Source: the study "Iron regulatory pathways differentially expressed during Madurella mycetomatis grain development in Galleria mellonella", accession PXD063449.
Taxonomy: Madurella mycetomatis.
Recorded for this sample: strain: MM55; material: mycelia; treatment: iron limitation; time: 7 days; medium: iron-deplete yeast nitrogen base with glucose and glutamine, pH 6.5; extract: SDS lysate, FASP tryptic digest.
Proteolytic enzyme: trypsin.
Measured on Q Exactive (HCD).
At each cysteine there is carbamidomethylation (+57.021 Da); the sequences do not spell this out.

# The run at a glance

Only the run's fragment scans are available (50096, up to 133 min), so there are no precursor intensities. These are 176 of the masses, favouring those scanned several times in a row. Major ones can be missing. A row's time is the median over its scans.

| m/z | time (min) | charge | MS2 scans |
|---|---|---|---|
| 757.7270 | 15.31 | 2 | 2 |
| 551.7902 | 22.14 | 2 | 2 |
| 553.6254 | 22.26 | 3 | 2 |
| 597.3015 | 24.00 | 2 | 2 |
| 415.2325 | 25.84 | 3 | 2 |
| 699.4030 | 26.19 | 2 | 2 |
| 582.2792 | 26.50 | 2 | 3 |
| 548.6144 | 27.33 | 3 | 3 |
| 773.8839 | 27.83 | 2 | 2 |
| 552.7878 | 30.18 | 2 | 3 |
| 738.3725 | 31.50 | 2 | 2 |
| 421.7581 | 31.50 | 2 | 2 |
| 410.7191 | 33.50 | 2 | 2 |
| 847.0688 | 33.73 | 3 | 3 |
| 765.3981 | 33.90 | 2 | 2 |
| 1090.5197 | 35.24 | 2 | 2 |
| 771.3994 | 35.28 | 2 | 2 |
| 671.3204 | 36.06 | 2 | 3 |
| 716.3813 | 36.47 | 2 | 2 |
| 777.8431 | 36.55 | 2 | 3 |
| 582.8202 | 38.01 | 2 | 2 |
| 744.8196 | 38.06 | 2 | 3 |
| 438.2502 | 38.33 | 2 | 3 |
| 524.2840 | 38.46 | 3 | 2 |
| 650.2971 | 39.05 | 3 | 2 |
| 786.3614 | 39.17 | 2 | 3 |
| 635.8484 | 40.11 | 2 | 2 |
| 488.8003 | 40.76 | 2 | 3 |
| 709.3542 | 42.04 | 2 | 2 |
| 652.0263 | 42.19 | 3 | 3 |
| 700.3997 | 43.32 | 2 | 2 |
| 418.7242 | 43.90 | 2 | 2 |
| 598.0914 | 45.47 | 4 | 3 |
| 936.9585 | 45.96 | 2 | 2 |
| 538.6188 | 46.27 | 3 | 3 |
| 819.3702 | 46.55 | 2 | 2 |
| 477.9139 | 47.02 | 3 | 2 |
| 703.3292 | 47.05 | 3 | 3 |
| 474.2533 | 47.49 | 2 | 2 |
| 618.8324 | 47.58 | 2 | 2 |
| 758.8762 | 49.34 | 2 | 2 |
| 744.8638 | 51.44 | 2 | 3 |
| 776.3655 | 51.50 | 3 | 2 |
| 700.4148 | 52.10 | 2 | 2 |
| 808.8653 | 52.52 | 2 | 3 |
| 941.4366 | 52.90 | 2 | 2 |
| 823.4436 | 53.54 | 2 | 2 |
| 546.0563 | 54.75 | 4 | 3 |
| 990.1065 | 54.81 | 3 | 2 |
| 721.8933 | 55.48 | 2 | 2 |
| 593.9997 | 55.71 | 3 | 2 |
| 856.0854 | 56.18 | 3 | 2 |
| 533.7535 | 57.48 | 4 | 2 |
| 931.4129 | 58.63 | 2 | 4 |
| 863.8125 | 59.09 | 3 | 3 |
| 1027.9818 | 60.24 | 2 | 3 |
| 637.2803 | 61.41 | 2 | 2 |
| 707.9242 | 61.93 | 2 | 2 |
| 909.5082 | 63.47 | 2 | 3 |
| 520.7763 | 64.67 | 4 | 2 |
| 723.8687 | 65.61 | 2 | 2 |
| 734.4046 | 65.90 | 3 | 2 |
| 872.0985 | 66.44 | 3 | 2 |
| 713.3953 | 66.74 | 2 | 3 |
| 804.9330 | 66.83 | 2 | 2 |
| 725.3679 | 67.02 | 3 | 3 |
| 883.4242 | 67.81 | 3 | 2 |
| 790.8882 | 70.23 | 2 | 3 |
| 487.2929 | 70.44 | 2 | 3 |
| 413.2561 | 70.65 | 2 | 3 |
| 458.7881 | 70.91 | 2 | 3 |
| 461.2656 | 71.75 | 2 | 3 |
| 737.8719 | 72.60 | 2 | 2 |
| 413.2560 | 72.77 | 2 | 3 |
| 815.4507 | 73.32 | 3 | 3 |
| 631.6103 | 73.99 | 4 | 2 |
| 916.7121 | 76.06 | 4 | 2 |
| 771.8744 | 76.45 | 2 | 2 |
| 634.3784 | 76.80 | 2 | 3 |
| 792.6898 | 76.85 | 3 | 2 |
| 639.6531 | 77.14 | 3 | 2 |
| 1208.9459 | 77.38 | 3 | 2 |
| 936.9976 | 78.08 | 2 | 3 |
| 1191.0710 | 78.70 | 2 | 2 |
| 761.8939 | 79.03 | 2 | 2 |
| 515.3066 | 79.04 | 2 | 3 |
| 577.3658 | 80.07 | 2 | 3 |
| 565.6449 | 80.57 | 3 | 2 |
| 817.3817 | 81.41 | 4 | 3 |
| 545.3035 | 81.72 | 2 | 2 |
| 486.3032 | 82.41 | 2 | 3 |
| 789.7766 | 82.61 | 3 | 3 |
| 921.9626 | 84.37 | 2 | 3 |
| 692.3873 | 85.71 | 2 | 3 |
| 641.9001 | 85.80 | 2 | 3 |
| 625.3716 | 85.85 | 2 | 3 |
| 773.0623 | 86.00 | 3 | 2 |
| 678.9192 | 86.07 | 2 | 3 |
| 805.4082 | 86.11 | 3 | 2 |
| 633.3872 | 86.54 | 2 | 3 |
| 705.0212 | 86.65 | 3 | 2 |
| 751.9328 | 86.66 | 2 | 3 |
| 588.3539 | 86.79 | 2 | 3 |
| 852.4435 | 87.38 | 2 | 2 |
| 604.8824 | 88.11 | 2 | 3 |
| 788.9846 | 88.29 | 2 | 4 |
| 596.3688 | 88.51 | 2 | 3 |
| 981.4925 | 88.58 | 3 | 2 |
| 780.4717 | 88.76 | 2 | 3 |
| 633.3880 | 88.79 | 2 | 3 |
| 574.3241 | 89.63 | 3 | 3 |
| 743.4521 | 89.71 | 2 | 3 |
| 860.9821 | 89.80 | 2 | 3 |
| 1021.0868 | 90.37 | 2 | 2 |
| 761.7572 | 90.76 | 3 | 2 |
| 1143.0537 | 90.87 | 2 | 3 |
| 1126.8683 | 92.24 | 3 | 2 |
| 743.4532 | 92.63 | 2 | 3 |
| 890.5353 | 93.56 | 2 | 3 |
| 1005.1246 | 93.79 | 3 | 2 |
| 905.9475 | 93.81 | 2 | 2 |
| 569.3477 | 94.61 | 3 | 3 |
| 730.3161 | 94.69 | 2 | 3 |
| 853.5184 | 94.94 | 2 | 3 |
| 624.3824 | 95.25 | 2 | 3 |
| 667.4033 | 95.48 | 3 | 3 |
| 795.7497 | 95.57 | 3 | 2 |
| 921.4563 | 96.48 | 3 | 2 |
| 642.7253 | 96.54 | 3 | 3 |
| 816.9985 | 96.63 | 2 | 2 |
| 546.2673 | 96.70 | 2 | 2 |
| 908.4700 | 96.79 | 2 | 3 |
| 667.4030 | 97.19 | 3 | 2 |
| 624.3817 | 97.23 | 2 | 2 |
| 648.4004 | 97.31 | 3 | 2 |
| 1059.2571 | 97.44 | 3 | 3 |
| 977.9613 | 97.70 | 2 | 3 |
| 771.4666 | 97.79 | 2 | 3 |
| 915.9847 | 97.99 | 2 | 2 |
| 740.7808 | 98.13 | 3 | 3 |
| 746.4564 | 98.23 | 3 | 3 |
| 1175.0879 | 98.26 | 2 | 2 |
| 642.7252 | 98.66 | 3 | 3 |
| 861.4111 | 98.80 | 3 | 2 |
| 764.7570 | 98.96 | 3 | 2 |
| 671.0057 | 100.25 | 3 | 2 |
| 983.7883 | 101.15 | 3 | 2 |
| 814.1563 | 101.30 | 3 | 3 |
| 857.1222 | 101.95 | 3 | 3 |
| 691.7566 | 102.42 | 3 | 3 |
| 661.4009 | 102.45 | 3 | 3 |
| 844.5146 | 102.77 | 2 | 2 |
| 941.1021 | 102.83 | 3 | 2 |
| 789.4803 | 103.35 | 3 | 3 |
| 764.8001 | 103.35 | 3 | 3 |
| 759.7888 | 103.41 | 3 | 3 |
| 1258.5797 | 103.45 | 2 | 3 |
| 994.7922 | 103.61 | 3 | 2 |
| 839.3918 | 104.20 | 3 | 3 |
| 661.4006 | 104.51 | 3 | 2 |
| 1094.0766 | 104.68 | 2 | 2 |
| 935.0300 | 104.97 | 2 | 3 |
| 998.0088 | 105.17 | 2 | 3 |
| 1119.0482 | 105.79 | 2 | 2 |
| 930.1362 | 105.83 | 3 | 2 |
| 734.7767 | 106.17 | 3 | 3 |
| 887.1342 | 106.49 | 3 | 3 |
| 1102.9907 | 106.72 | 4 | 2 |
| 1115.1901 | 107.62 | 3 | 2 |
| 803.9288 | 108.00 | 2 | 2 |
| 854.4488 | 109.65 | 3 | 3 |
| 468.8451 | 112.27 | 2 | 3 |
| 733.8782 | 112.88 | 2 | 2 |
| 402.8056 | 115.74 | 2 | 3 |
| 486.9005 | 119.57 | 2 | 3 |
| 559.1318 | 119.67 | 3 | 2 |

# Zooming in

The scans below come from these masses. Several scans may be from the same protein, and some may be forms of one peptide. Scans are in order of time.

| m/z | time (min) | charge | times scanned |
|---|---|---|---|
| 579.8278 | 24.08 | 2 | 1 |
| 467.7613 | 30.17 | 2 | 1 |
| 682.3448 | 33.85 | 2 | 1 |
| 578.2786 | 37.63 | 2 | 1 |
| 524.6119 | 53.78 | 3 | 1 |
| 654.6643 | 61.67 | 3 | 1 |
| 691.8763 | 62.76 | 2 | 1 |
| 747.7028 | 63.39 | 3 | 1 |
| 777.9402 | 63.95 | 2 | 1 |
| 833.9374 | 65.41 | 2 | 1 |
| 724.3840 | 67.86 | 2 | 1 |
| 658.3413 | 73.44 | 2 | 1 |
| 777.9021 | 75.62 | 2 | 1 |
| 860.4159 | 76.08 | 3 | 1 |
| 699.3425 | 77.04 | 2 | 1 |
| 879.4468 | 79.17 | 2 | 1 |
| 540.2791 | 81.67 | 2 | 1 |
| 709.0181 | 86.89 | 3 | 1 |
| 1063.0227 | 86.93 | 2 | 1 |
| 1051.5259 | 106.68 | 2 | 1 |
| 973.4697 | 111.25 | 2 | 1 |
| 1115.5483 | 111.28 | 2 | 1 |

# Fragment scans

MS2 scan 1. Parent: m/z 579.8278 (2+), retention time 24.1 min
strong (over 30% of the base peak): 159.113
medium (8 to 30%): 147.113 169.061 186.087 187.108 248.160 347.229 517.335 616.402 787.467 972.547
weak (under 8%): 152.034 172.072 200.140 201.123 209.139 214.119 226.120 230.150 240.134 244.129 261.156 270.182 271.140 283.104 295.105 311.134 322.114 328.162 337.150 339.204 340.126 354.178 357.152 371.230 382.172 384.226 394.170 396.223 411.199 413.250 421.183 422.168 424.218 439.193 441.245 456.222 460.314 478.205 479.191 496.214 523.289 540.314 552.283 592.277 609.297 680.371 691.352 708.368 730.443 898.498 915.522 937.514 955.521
Rank 1: SVGQGNVGLVTK
Conf.: 0.99
Runners-up: none
Peaks accounted for:
a2+: 159.113
y5+: 517.335
y8+: 787.467
y2+: 248.160
b2+: 187.108
y10+: 972.547
y3+: 347.229
y6+: 616.402
internal GQ: 186.087
y1+: 147.113
internal VGL: 270.182
y4+: 460.314
internal GNVG: 328.162
y2-H2O+: 230.150
b3-H2O+: 226.120
y10-NH3+: 955.521
internal GLVT: 371.230
b4-H2O+: 354.178
internal GNV: 271.140
b5-H2O+: 411.199
y7+: 730.443
b3+: 244.129
internal GQGN: 357.152
internal NV: 214.119
internal GN: 172.072
y9-NH3+: 898.498
internal NVGL: 384.226
y9+: 915.522
internal VT: 201.123

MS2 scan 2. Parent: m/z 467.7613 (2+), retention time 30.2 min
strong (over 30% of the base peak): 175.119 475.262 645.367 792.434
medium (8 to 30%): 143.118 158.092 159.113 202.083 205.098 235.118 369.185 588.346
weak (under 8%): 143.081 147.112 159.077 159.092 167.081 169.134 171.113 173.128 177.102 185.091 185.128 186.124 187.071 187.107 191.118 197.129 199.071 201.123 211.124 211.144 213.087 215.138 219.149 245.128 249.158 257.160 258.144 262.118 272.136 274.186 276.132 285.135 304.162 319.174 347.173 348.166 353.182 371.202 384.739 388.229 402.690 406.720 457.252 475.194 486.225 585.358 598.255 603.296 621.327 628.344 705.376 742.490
Rank 1: AAFGISNVR
Conf.: 0.90
Runners-up: none
Peaks accounted for:
y6+: 645.367
y4+: 475.262
y1+: 175.119
y7+: 792.434
y5+: 588.346
internal SN: 202.083
y1-NH3+: 158.092
internal GI-CO: 143.118
internal FG: 205.098
internal GI: 171.113
internal IS-CO: 173.128
b2+: 143.081
y2-NH3+: 257.160
internal FG-CO: 177.102
y3-NH3+: 371.202
internal AFG: 276.132
internal IS: 201.123
y6-NH3+: 628.344
internal GIS: 258.144
y4-H2O+: 457.252
b4+: 347.173
y3+: 388.229
y2+: 274.186
a4+: 319.174
b3-H2O+: 272.136

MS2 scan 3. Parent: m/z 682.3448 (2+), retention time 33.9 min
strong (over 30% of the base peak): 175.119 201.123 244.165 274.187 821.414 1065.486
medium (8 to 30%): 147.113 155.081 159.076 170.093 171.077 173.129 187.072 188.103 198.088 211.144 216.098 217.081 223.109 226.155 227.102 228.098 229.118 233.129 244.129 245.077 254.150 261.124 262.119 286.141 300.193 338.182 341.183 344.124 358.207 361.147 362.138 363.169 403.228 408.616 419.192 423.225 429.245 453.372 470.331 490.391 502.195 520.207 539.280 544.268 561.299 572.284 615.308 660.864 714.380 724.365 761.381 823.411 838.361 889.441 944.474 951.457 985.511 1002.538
Rank 1: QSYASIVADANPK
Conf.: 0.99
Runners-up: none
Peaks accounted for:
y2+: 244.165
y7+: 714.380
y6+: 615.308
b2-H2O+: 198.088
b2+: 216.098
b3-H2O+: 361.147
y3+: 358.207
y2-H2O+: 226.155
y1+: 147.113
b5-NH3+: 520.207
b3-NH3+: 362.138
internal SIV: 300.193
internal VAD: 286.141
y5+: 544.268
y4+: 429.245
y3-NH3+: 341.183
a2+: 188.103

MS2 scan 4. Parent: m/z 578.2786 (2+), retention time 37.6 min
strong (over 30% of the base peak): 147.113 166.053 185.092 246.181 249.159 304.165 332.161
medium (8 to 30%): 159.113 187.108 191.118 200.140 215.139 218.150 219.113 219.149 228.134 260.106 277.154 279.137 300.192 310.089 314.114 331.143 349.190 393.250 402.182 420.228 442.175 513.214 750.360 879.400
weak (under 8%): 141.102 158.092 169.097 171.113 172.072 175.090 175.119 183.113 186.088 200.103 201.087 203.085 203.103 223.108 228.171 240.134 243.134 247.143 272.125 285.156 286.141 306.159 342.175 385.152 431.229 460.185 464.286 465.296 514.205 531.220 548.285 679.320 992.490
Rank 1: YLEAMQAMAK
Conf.: 0.99
Runners-up: none
Peaks accounted for:
y3-NH3+: 332.161
a2+: 249.159
y1+: 147.113
internal AMQ: 331.143
b2+: 277.154
y4+: 420.228
y8+: 879.400
y2+: 218.150
y2-H2O+: 200.140
internal AMQA: 402.182
y3+: 349.190
y7+: 750.360
y5+: 548.285
y6+: 679.320
internal EAMQ: 460.185
y9+: 992.490

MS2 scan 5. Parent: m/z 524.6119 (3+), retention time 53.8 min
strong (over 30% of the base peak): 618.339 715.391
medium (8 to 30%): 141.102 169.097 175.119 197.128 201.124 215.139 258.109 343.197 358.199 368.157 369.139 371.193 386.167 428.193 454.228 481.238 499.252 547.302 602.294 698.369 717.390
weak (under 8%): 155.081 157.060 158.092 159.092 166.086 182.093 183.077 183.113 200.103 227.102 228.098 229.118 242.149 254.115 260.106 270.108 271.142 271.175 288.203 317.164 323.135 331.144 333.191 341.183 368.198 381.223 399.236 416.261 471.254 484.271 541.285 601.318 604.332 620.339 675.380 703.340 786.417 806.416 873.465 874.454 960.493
Rank 1: QAADILSSAPAMQIR
Conf.: 0.99
Runners-up: none
Peaks accounted for:
y6+: 715.391
y5+: 618.339
b4-H2O+: 368.157
b5+: 499.252
y4+: 547.302
b4+: 386.167
internal AP: 169.097
b4-NH3+: 369.139
b5-H2O+: 481.238
y1+: 175.119
internal AP-CO: 141.102
internal PAMQ: 428.193
y6++: 358.199
internal LS: 201.124
internal AAD: 258.109
y6-NH3+: 698.369
internal AADI: 371.193
y8+: 873.465
y2-NH3+: 271.175
y9+: 960.493
internal MQ: 260.106
y1-NH3+: 158.092
prec++: 786.417
y2+: 288.203
a5+: 471.254
y3+: 416.261
internal LS-H2O: 183.113
internal DI: 229.118
internal AMQ: 331.144
internal QI: 242.149
b2-NH3+: 183.077
b2+: 200.103
b3+: 271.142
y3-NH3+: 399.236
b2-H2O+: 182.093
b3-NH3+: 254.115
y5-NH3+: 601.318

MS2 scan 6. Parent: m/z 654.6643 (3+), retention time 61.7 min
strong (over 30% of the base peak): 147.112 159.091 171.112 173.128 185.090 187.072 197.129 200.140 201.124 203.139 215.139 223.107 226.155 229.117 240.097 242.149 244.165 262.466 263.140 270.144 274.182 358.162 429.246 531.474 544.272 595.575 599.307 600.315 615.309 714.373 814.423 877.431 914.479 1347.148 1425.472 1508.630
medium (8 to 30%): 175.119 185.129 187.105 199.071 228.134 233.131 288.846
Against scan 3, the neutral mass is about 598.30 Da heavier. Recurring here: scan 3's y1+, y2+, y4+, y5+, y6+ and y7+.
Rank 1: LEDLQQSYASIVADANPK
Conf.: 0.98
Runners-up: none
Peaks accounted for:
y2+: 244.165
y6+: 615.309
y4+: 429.246
y7+: 714.373
y5+: 544.272
y2-H2O+: 226.155
b5+: 599.307
a2+: 215.139
y1+: 147.112
b3+: 358.162

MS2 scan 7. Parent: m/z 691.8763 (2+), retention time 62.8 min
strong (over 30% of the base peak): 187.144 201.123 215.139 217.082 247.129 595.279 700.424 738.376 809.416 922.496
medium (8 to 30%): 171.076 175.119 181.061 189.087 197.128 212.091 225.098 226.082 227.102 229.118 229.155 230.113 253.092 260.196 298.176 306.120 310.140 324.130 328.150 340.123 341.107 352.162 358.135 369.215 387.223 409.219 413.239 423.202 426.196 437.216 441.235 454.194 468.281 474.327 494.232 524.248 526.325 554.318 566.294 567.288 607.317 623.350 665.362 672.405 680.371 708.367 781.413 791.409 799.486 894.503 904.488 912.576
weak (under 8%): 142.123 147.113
Rank 1: not identified

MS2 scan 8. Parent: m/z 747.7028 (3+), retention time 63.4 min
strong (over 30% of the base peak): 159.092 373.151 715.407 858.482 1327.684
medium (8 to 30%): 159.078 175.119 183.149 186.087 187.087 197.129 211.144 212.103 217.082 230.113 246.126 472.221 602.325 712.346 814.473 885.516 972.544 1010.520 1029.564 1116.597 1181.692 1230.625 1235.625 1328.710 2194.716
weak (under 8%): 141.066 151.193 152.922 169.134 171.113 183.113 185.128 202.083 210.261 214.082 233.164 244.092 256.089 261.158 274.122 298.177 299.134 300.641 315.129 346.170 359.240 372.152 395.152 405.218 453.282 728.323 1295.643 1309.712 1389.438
Rank 1: DAWVAGGAADPNSGSAVLNEAIR
Conf.: 0.99
Runners-up: none
Peaks accounted for:
imm W: 159.092
b3+: 373.151
y6+: 715.407
y13+: 1327.684
y1+: 175.119
y7+: 814.473
y11+: 1116.597
y10+: 1029.564
internal PN: 212.103
y8+: 885.516
y5+: 602.325
y9+: 972.544
b4+: 472.221
internal AGG: 186.087
a2+: 159.078
y12+: 1230.625
y3+: 359.240
internal NE: 244.092
internal PNS: 299.134
b8+: 728.323
internal NEA: 315.129
internal NS: 202.083
internal AI: 185.128
internal VA: 171.113

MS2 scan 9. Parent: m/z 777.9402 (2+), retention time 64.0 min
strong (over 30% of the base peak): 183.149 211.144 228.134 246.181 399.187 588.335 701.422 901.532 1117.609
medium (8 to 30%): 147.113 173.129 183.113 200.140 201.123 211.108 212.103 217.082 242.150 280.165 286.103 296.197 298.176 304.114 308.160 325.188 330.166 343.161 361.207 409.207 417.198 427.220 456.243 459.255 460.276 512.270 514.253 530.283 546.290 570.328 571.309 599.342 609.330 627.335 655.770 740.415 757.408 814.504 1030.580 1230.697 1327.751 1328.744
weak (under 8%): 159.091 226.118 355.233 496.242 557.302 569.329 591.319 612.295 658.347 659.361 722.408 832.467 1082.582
Rank 1: INPLSESLIQVDVK
Conf.: 0.99
Runners-up: none
Peaks accounted for:
internal PL-CO: 183.149
y10+: 1117.609
b2+: 228.134
y2+: 246.181
internal PL: 211.144
y5+: 588.335
y6+: 701.422
y8+: 901.532
internal PLS-H2O: 280.165
y1+: 147.113
internal LS-H2O: 183.113
y11+: 1230.697
y3+: 361.207
y4+: 460.276
internal PLS: 298.176
b3+: 325.188
b2-NH3+: 211.108
internal PLSESL: 627.335
y5-NH3+: 571.309
internal QVD: 343.161
internal LS: 201.123
y9+: 1030.580
internal LSES: 417.198
y7+: 814.504
internal IQ: 242.150
y12+ iso1: 1328.744
a2+: 200.140
internal LS-CO: 173.129
internal SES: 304.114
internal PLSES: 514.253
y5-H2O+: 570.328
internal IQVD: 456.243
b3-NH3+: 308.160
internal NP: 212.103
y12+: 1327.751
internal PLSE: 427.220
internal LSE: 330.166
internal SES-H2O: 286.103
internal SE: 217.082
internal LIQ: 355.233

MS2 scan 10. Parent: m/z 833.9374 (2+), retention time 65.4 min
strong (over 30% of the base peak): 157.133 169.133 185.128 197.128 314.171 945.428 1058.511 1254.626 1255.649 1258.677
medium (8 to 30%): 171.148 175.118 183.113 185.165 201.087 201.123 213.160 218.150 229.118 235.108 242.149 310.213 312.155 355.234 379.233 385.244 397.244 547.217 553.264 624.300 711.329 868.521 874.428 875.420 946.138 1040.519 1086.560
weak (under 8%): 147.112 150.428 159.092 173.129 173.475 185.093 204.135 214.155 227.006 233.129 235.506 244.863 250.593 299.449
Rank 1: LAEVPVISFSAGDYAK
Conf.: 0.99
Runners-up: none
Peaks accounted for:
b2+: 185.128
b3+: 314.171
y12+: 1254.626
internal VP: 197.128
a2+: 157.133
y9+: 945.428
internal VP-CO: 169.133
y10+: 1058.511
internal PVIS: 397.244
y2-NH3+: 201.123
internal PVI: 310.213
internal VI: 213.160
y6+: 624.300
y5+: 553.264
internal VI-CO: 185.165
y7+: 711.329
internal EV: 229.118
internal AE: 201.087
y10-H2O+: 1040.519
internal SF: 235.108
y2+: 218.150
y1+: 147.112

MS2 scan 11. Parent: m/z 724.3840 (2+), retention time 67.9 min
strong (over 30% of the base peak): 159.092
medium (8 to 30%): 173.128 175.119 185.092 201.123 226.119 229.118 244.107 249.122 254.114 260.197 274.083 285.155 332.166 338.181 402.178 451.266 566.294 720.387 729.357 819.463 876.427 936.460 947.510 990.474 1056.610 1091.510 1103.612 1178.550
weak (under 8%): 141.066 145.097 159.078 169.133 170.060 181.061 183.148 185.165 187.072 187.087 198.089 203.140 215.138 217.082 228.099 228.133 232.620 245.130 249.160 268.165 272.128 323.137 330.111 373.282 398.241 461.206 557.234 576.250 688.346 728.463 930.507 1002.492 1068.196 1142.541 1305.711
Rank 1: TGWGVQVESMLIK
Conf.: 0.99
Runners-up: none
Peaks accounted for:
imm W: 159.092
b4+: 402.178
y10+: 1103.612
y2+: 260.197
y8+: 947.510
y7+: 819.463
y6+: 720.387
internal SML: 332.166
internal GVQ: 285.155
b2+: 159.078
internal ESML: 461.206
y3+: 373.282
y8-NH3+: 930.507
b2-H2O+: 141.066

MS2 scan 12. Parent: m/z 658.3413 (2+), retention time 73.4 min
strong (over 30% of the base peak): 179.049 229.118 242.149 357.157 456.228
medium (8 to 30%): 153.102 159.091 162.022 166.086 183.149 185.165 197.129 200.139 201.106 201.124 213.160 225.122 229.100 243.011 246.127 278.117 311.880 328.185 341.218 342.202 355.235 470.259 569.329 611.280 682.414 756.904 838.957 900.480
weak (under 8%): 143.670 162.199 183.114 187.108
Rank 1: IQIVEVPMQVC
Conf.: 0.99
Runners-up: none
Peaks accounted for:
y1+: 179.049
internal PMQ: 357.157
b2+: 242.149
internal VPMQ: 456.228
y2+: 278.117
b3+: 355.235
internal IVE: 342.202
internal QIV: 341.218
internal QIVE: 470.259
b6+: 682.414
internal VEV: 328.185
b2-NH3+: 225.122

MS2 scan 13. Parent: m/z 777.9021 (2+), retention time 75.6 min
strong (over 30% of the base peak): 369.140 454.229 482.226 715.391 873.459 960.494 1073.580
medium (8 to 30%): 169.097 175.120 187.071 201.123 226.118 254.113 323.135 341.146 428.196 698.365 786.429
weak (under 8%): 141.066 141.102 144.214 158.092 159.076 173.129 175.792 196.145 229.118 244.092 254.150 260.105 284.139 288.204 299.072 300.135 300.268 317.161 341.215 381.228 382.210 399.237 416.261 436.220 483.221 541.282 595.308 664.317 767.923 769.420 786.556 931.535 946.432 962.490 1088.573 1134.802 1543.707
Compared with scan 5, this peptide measures about 17.02 Da lighter. Recurring here: scan 5's y1+, y2+, y3+, y6+, y8+ and y9+. Moved by the same mass: that scan's b3+ to 254.113, b4+ to 369.140, b5+ to 482.226.
Rank 1: [Gln->pyro-Glu]-QAADILSSAPAMQIR
Conf.: 0.99
Runners-up: none
Peaks accounted for:
b4+: 369.140
y9+: 960.494
y6+: 715.391
y10+: 1073.580
b5+: 482.226
a5+: 454.229
y8+: 873.459
y7+: 786.429
a4+: 341.146
y1+: 175.120
internal AD: 187.071
internal LS: 201.123
internal AP: 169.097
y6-NH3+: 698.365
internal PAMQ: 428.196
b3+: 254.113
a3+: 226.118
b6+: 595.308
internal PAMQI: 541.282
y3+: 416.261
y2+: 288.204
internal AP-CO: 141.102
internal DI: 229.118
internal MQ: 260.105
y3-NH3+: 399.237
internal SA-H2O: 141.066
y1-NH3+: 158.092
internal LS-CO: 173.129
internal SA: 159.076

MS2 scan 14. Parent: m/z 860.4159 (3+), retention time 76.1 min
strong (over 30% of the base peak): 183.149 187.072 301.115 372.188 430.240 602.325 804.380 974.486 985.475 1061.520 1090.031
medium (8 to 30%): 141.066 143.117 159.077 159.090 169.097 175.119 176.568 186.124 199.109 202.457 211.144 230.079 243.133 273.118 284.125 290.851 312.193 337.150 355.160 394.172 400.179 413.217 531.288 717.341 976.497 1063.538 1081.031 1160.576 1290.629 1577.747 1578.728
Rank 1: no confident match

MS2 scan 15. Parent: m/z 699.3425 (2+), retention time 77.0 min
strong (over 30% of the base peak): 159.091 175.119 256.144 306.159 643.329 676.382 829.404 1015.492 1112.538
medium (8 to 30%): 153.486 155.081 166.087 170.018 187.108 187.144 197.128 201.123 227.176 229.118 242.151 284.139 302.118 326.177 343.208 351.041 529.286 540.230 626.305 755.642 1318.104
Rank 1: GDIPWWNWPAR
Conf.: 0.99
Runners-up: none
Peaks accounted for:
y6+: 829.404
y7+: 1015.492
y5+: 643.329
y8+: 1112.538
imm W: 159.091
internal PW-CO: 256.144
y1+: 175.119
internal DI-CO: 201.123
internal PW: 284.139
y3+: 343.208
y4+: 529.286
y5-NH3+: 626.305
internal DI: 229.118

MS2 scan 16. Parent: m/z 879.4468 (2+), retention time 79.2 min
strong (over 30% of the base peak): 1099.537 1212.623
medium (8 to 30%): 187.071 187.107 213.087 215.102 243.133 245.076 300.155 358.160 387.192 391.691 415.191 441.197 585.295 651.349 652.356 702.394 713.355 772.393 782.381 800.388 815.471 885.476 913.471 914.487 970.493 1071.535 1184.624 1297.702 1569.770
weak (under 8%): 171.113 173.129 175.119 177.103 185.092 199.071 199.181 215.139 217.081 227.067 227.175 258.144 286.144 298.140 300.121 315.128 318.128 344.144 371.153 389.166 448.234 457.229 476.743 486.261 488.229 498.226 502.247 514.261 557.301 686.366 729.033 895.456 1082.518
Rank 1: REEVAQSIGEIIEDVA
Conf.: 0.99
Runners-up: none
Peaks accounted for:
b10+: 1099.537
b11+: 1212.623
b7+: 800.388
b8+: 913.471
b6+: 713.355
a8+: 885.476
a10+: 1071.535
internal EVA: 300.155
b14+: 1569.770
b9+: 970.493
internal EEV: 358.160
a11+: 1184.624
b7-H2O+: 782.381
internal DV-CO: 187.107
internal ED: 245.076
internal GE: 187.071
a7+: 772.393
b5+: 585.295
internal DV: 215.102
internal EI: 243.133
b3+: 415.191
internal II: 227.175
b4+: 514.261
internal II-CO: 199.181
b10-NH3+: 1082.518
internal EI-CO: 215.139
b8-H2O++: 448.234
b8-H2O+: 895.456
internal EDV: 344.144
internal IEDV: 457.229
internal ED-H2O: 227.067
y2-H2O+: 171.113
b9-H2O++: 476.743
internal ED-CO: 217.081
a5+: 557.301
internal SIG: 258.144

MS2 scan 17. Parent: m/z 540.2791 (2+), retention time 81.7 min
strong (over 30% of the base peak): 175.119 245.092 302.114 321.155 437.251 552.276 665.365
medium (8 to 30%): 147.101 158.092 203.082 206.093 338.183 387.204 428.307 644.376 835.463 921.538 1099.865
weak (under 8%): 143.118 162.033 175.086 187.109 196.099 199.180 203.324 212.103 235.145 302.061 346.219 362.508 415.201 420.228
Rank 1: unassigned

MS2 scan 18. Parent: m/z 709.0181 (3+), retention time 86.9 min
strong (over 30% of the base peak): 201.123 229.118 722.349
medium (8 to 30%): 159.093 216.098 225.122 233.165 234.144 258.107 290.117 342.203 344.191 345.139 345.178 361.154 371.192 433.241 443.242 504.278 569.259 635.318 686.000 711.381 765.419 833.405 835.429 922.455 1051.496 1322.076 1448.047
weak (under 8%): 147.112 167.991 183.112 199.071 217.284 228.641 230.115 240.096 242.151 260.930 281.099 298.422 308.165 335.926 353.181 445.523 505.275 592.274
Rank 1: DIIFSQELQESLSMAAQSK
Conf.: 0.99
Runners-up: none
Peaks accounted for:
a2+: 201.123
b2+: 229.118
y7+: 722.349
y5+: 504.278
y4+: 433.241
b3+: 342.203
y2+: 234.144
y6+: 635.318
internal SQ: 216.098
internal SQE: 345.139
y9+: 922.455
internal QE: 258.107
b7+: 833.405
y3-NH3+: 345.178
y10+: 1051.496
internal SMA: 290.117
y8+: 835.429
internal SMAA: 361.154
internal QEL: 371.192
y3-H2O+: 344.191
internal QEL-H2O: 353.181
internal LQ: 242.151
internal QE-H2O: 240.096
internal QE-CO: 230.115
y1+: 147.112

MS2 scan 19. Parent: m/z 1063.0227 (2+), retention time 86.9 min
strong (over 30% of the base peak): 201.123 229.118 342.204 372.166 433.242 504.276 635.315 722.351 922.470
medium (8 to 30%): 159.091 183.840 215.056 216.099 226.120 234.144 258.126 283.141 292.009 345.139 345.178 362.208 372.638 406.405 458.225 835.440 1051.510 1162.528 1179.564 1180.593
Same neutral mass as scan 18, at another charge and at about the same time. Recurring here: that scan's y2+, y4+, y5+, y6+, y7+, y8+, y9+ and y10+.
Rank 1: DIIFSQELQESLSMAAQSK
Conf.: 0.99
Runners-up: none
Peaks accounted for:
b2+: 229.118
a2+: 201.123
b3+: 342.204
y5+: 504.276
y9+: 922.470
y6+: 635.315
y7+: 722.351
y4+: 433.242
y2+: 234.144
internal SQEL: 458.225
y8+: 835.440
y11+: 1179.564
y11-NH3+: 1162.528
y10+: 1051.510
internal SQE: 345.139
internal SQ: 216.099
y3+: 362.208
y3-NH3+: 345.178

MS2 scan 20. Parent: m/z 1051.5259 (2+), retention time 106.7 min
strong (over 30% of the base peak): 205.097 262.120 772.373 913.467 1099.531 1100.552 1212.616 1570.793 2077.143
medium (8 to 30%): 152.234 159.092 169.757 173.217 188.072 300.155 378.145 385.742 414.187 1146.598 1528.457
Against scan 16, this peptide measures about 344.16 Da heavier. The peaks in common include scan 16's b8+, b10+ and b11+.
Rank 1: REEVAQSIGEIIEDVATGW
Conf.: 0.90
Runners-up: none
Peaks accounted for:
b10+: 1099.531
b11+: 1212.616
b8+: 913.467
y2+: 262.120
y15-H2O+: 1570.793
y1+: 205.097
internal EVA: 300.155
imm W: 159.092

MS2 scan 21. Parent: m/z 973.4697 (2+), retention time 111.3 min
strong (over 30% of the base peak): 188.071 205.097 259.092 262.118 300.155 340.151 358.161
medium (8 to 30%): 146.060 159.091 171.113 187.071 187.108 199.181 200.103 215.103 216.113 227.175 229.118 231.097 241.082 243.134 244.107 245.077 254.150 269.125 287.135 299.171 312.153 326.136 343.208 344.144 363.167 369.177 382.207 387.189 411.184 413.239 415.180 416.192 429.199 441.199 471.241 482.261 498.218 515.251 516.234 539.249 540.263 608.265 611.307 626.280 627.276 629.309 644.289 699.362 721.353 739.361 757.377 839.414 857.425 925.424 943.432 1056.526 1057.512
Relative to scan 20, this peptide measures about 156.11 Da lighter. Shared peaks include scan 20's y1+ and y2+. Moved by the same mass: that scan's b10+ to 943.432 (b9+ here), b11+ to 1056.526 (b10+ here).
Rank 1: EEVAQSIGEIIEDVATGW
Conf.: 0.99
Runners-up: none
Peaks accounted for:
y2+: 262.118
y1+: 205.097
b2+: 259.092
b3+: 358.161
b3-H2O+: 340.151
internal EVA: 300.155
y3+: 363.167
imm W: 159.091
b4-H2O+: 411.184
b6-H2O+: 626.280
b2-H2O+: 241.082
a2+: 231.097
b9+: 943.432
internal EI: 243.134
b4+: 429.199
internal ED: 245.077
b10+: 1056.526
internal IGEI: 413.239
y4-H2O+: 416.192
y2-H2O+: 244.107
internal VA: 171.113
internal AQ: 200.103
b9-H2O+: 925.424
internal GE: 187.071
internal DV: 215.103
internal EDV: 344.144
internal AQS-H2O: 269.125
b5-H2O+: 539.249
internal SIGE: 387.189
b7-H2O+: 739.361
b6+: 644.289
internal DV-CO: 187.108
internal VAQ: 299.171
b7+: 757.377
internal II: 227.175
internal AQS: 287.135
internal EDV-H2O: 326.136
internal EV: 229.118
internal II-CO: 199.181
internal EDVA: 415.180

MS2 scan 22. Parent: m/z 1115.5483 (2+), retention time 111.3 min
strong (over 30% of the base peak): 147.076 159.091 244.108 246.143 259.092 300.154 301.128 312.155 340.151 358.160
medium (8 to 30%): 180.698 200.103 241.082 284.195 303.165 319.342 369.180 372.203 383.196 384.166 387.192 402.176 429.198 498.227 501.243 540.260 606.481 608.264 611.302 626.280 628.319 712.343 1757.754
Compared with scan 21, this peptide measures about 284.16 Da heavier. The peaks in common include scan 21's b2+, b3+ and b4+.
Rank 1: EEVAQSIGEIIEDVATGWGVQ
Conf.: 0.90
Runners-up: none
Peaks accounted for:
y1+: 147.076
imm W: 159.091
b2+: 259.092
internal GW: 244.108
b3+: 358.160
b3-H2O+: 340.151
internal GWG: 301.128
y2+: 246.143
internal EVA: 300.154
internal TGWG: 402.176
b6-H2O+: 626.280
b4+: 429.198
y3+: 303.165
internal AQ: 200.103
b2-H2O+: 241.082

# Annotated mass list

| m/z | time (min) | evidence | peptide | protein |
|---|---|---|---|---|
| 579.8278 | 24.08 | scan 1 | SVGQGNVGLVTK | Stomatin-like protein 3 (A0A175WGS6) |
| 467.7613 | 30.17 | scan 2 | AAFGISNVR | Stomatin-like protein 3 (A0A175WGS6) |
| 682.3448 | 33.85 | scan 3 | QSYASIVADANPK | Stomatin-like protein 3 (A0A175WGS6) |
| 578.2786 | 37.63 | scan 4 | YLEAMQAMAK | Stomatin-like protein 3 (A0A175WGS6) |
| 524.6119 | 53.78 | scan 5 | QAADILSSAPAMQIR | Stomatin-like protein 3 (A0A175WGS6) |
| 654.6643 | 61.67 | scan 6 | LEDLQQSYASIVADANPK | Stomatin-like protein 3 (A0A175WGS6) |
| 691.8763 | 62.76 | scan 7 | unlabelled | - |
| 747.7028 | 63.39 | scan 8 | DAWVAGGAADPNSGSAVLNEAIR | N-acetylated-alpha-linked acidic dipeptidase 2 (A0A175VU13) |
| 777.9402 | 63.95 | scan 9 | INPLSESLIQVDVK | Stomatin-like protein 3 (A0A175WGS6) |
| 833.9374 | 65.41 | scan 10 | LAEVPVISFSAGDYAK | N-acetylated-alpha-linked acidic dipeptidase 2 (A0A175VU13) |
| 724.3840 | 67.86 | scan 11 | TGWGVQVESMLIK | Stomatin-like protein 3 (A0A175WGS6) |
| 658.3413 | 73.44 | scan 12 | IQIVEVPMQVC | Stomatin-like protein 3 (A0A175WGS6) |
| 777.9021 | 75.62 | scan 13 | [Gln->pyro-Glu]-QAADILSSAPAMQIR | Stomatin-like protein 3 (A0A175WGS6) |
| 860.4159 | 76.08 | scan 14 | unlabelled | - |
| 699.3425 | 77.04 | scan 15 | GDIPWWNWPAR | N-acetylated-alpha-linked acidic dipeptidase 2 (A0A175VU13) |
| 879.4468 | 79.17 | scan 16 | REEVAQSIGEIIEDVA | Stomatin-like protein 3 (A0A175WGS6) |
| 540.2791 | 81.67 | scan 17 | unlabelled | - |
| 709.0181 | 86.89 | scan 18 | DIIFSQELQESLSMAAQSK | Stomatin-like protein 3 (A0A175WGS6) |
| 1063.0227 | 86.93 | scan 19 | DIIFSQELQESLSMAAQSK | Stomatin-like protein 3 (A0A175WGS6) |
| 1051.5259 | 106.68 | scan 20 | REEVAQSIGEIIEDVATGW | Stomatin-like protein 3 (A0A175WGS6) |
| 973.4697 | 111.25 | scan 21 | EEVAQSIGEIIEDVATGW | Stomatin-like protein 3 (A0A175WGS6) |
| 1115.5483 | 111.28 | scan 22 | EEVAQSIGEIIEDVATGWGVQ | Stomatin-like protein 3 (A0A175WGS6) |

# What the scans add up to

- Scans 1, 2, 3, 4, 5, 6, 9, 11, 12, 13, 16, 18, 19, 20, 21 and 22: 14 peptides of Stomatin-like protein 3 (MMYC01_201961, A0A175WGS6). These scans cover residues 36-53, 85-96, 111-135, 159-167, 194-241 and 263-287 of its 350 residues.
- Scans 8, 10 and 15: 3 peptides of N-acetylated-alpha-linked acidic dipeptidase 2 (MMYC01_209260, A0A175VU13). These scans cover residues 412-434, 605-620 and 722-732 of its 816 residues.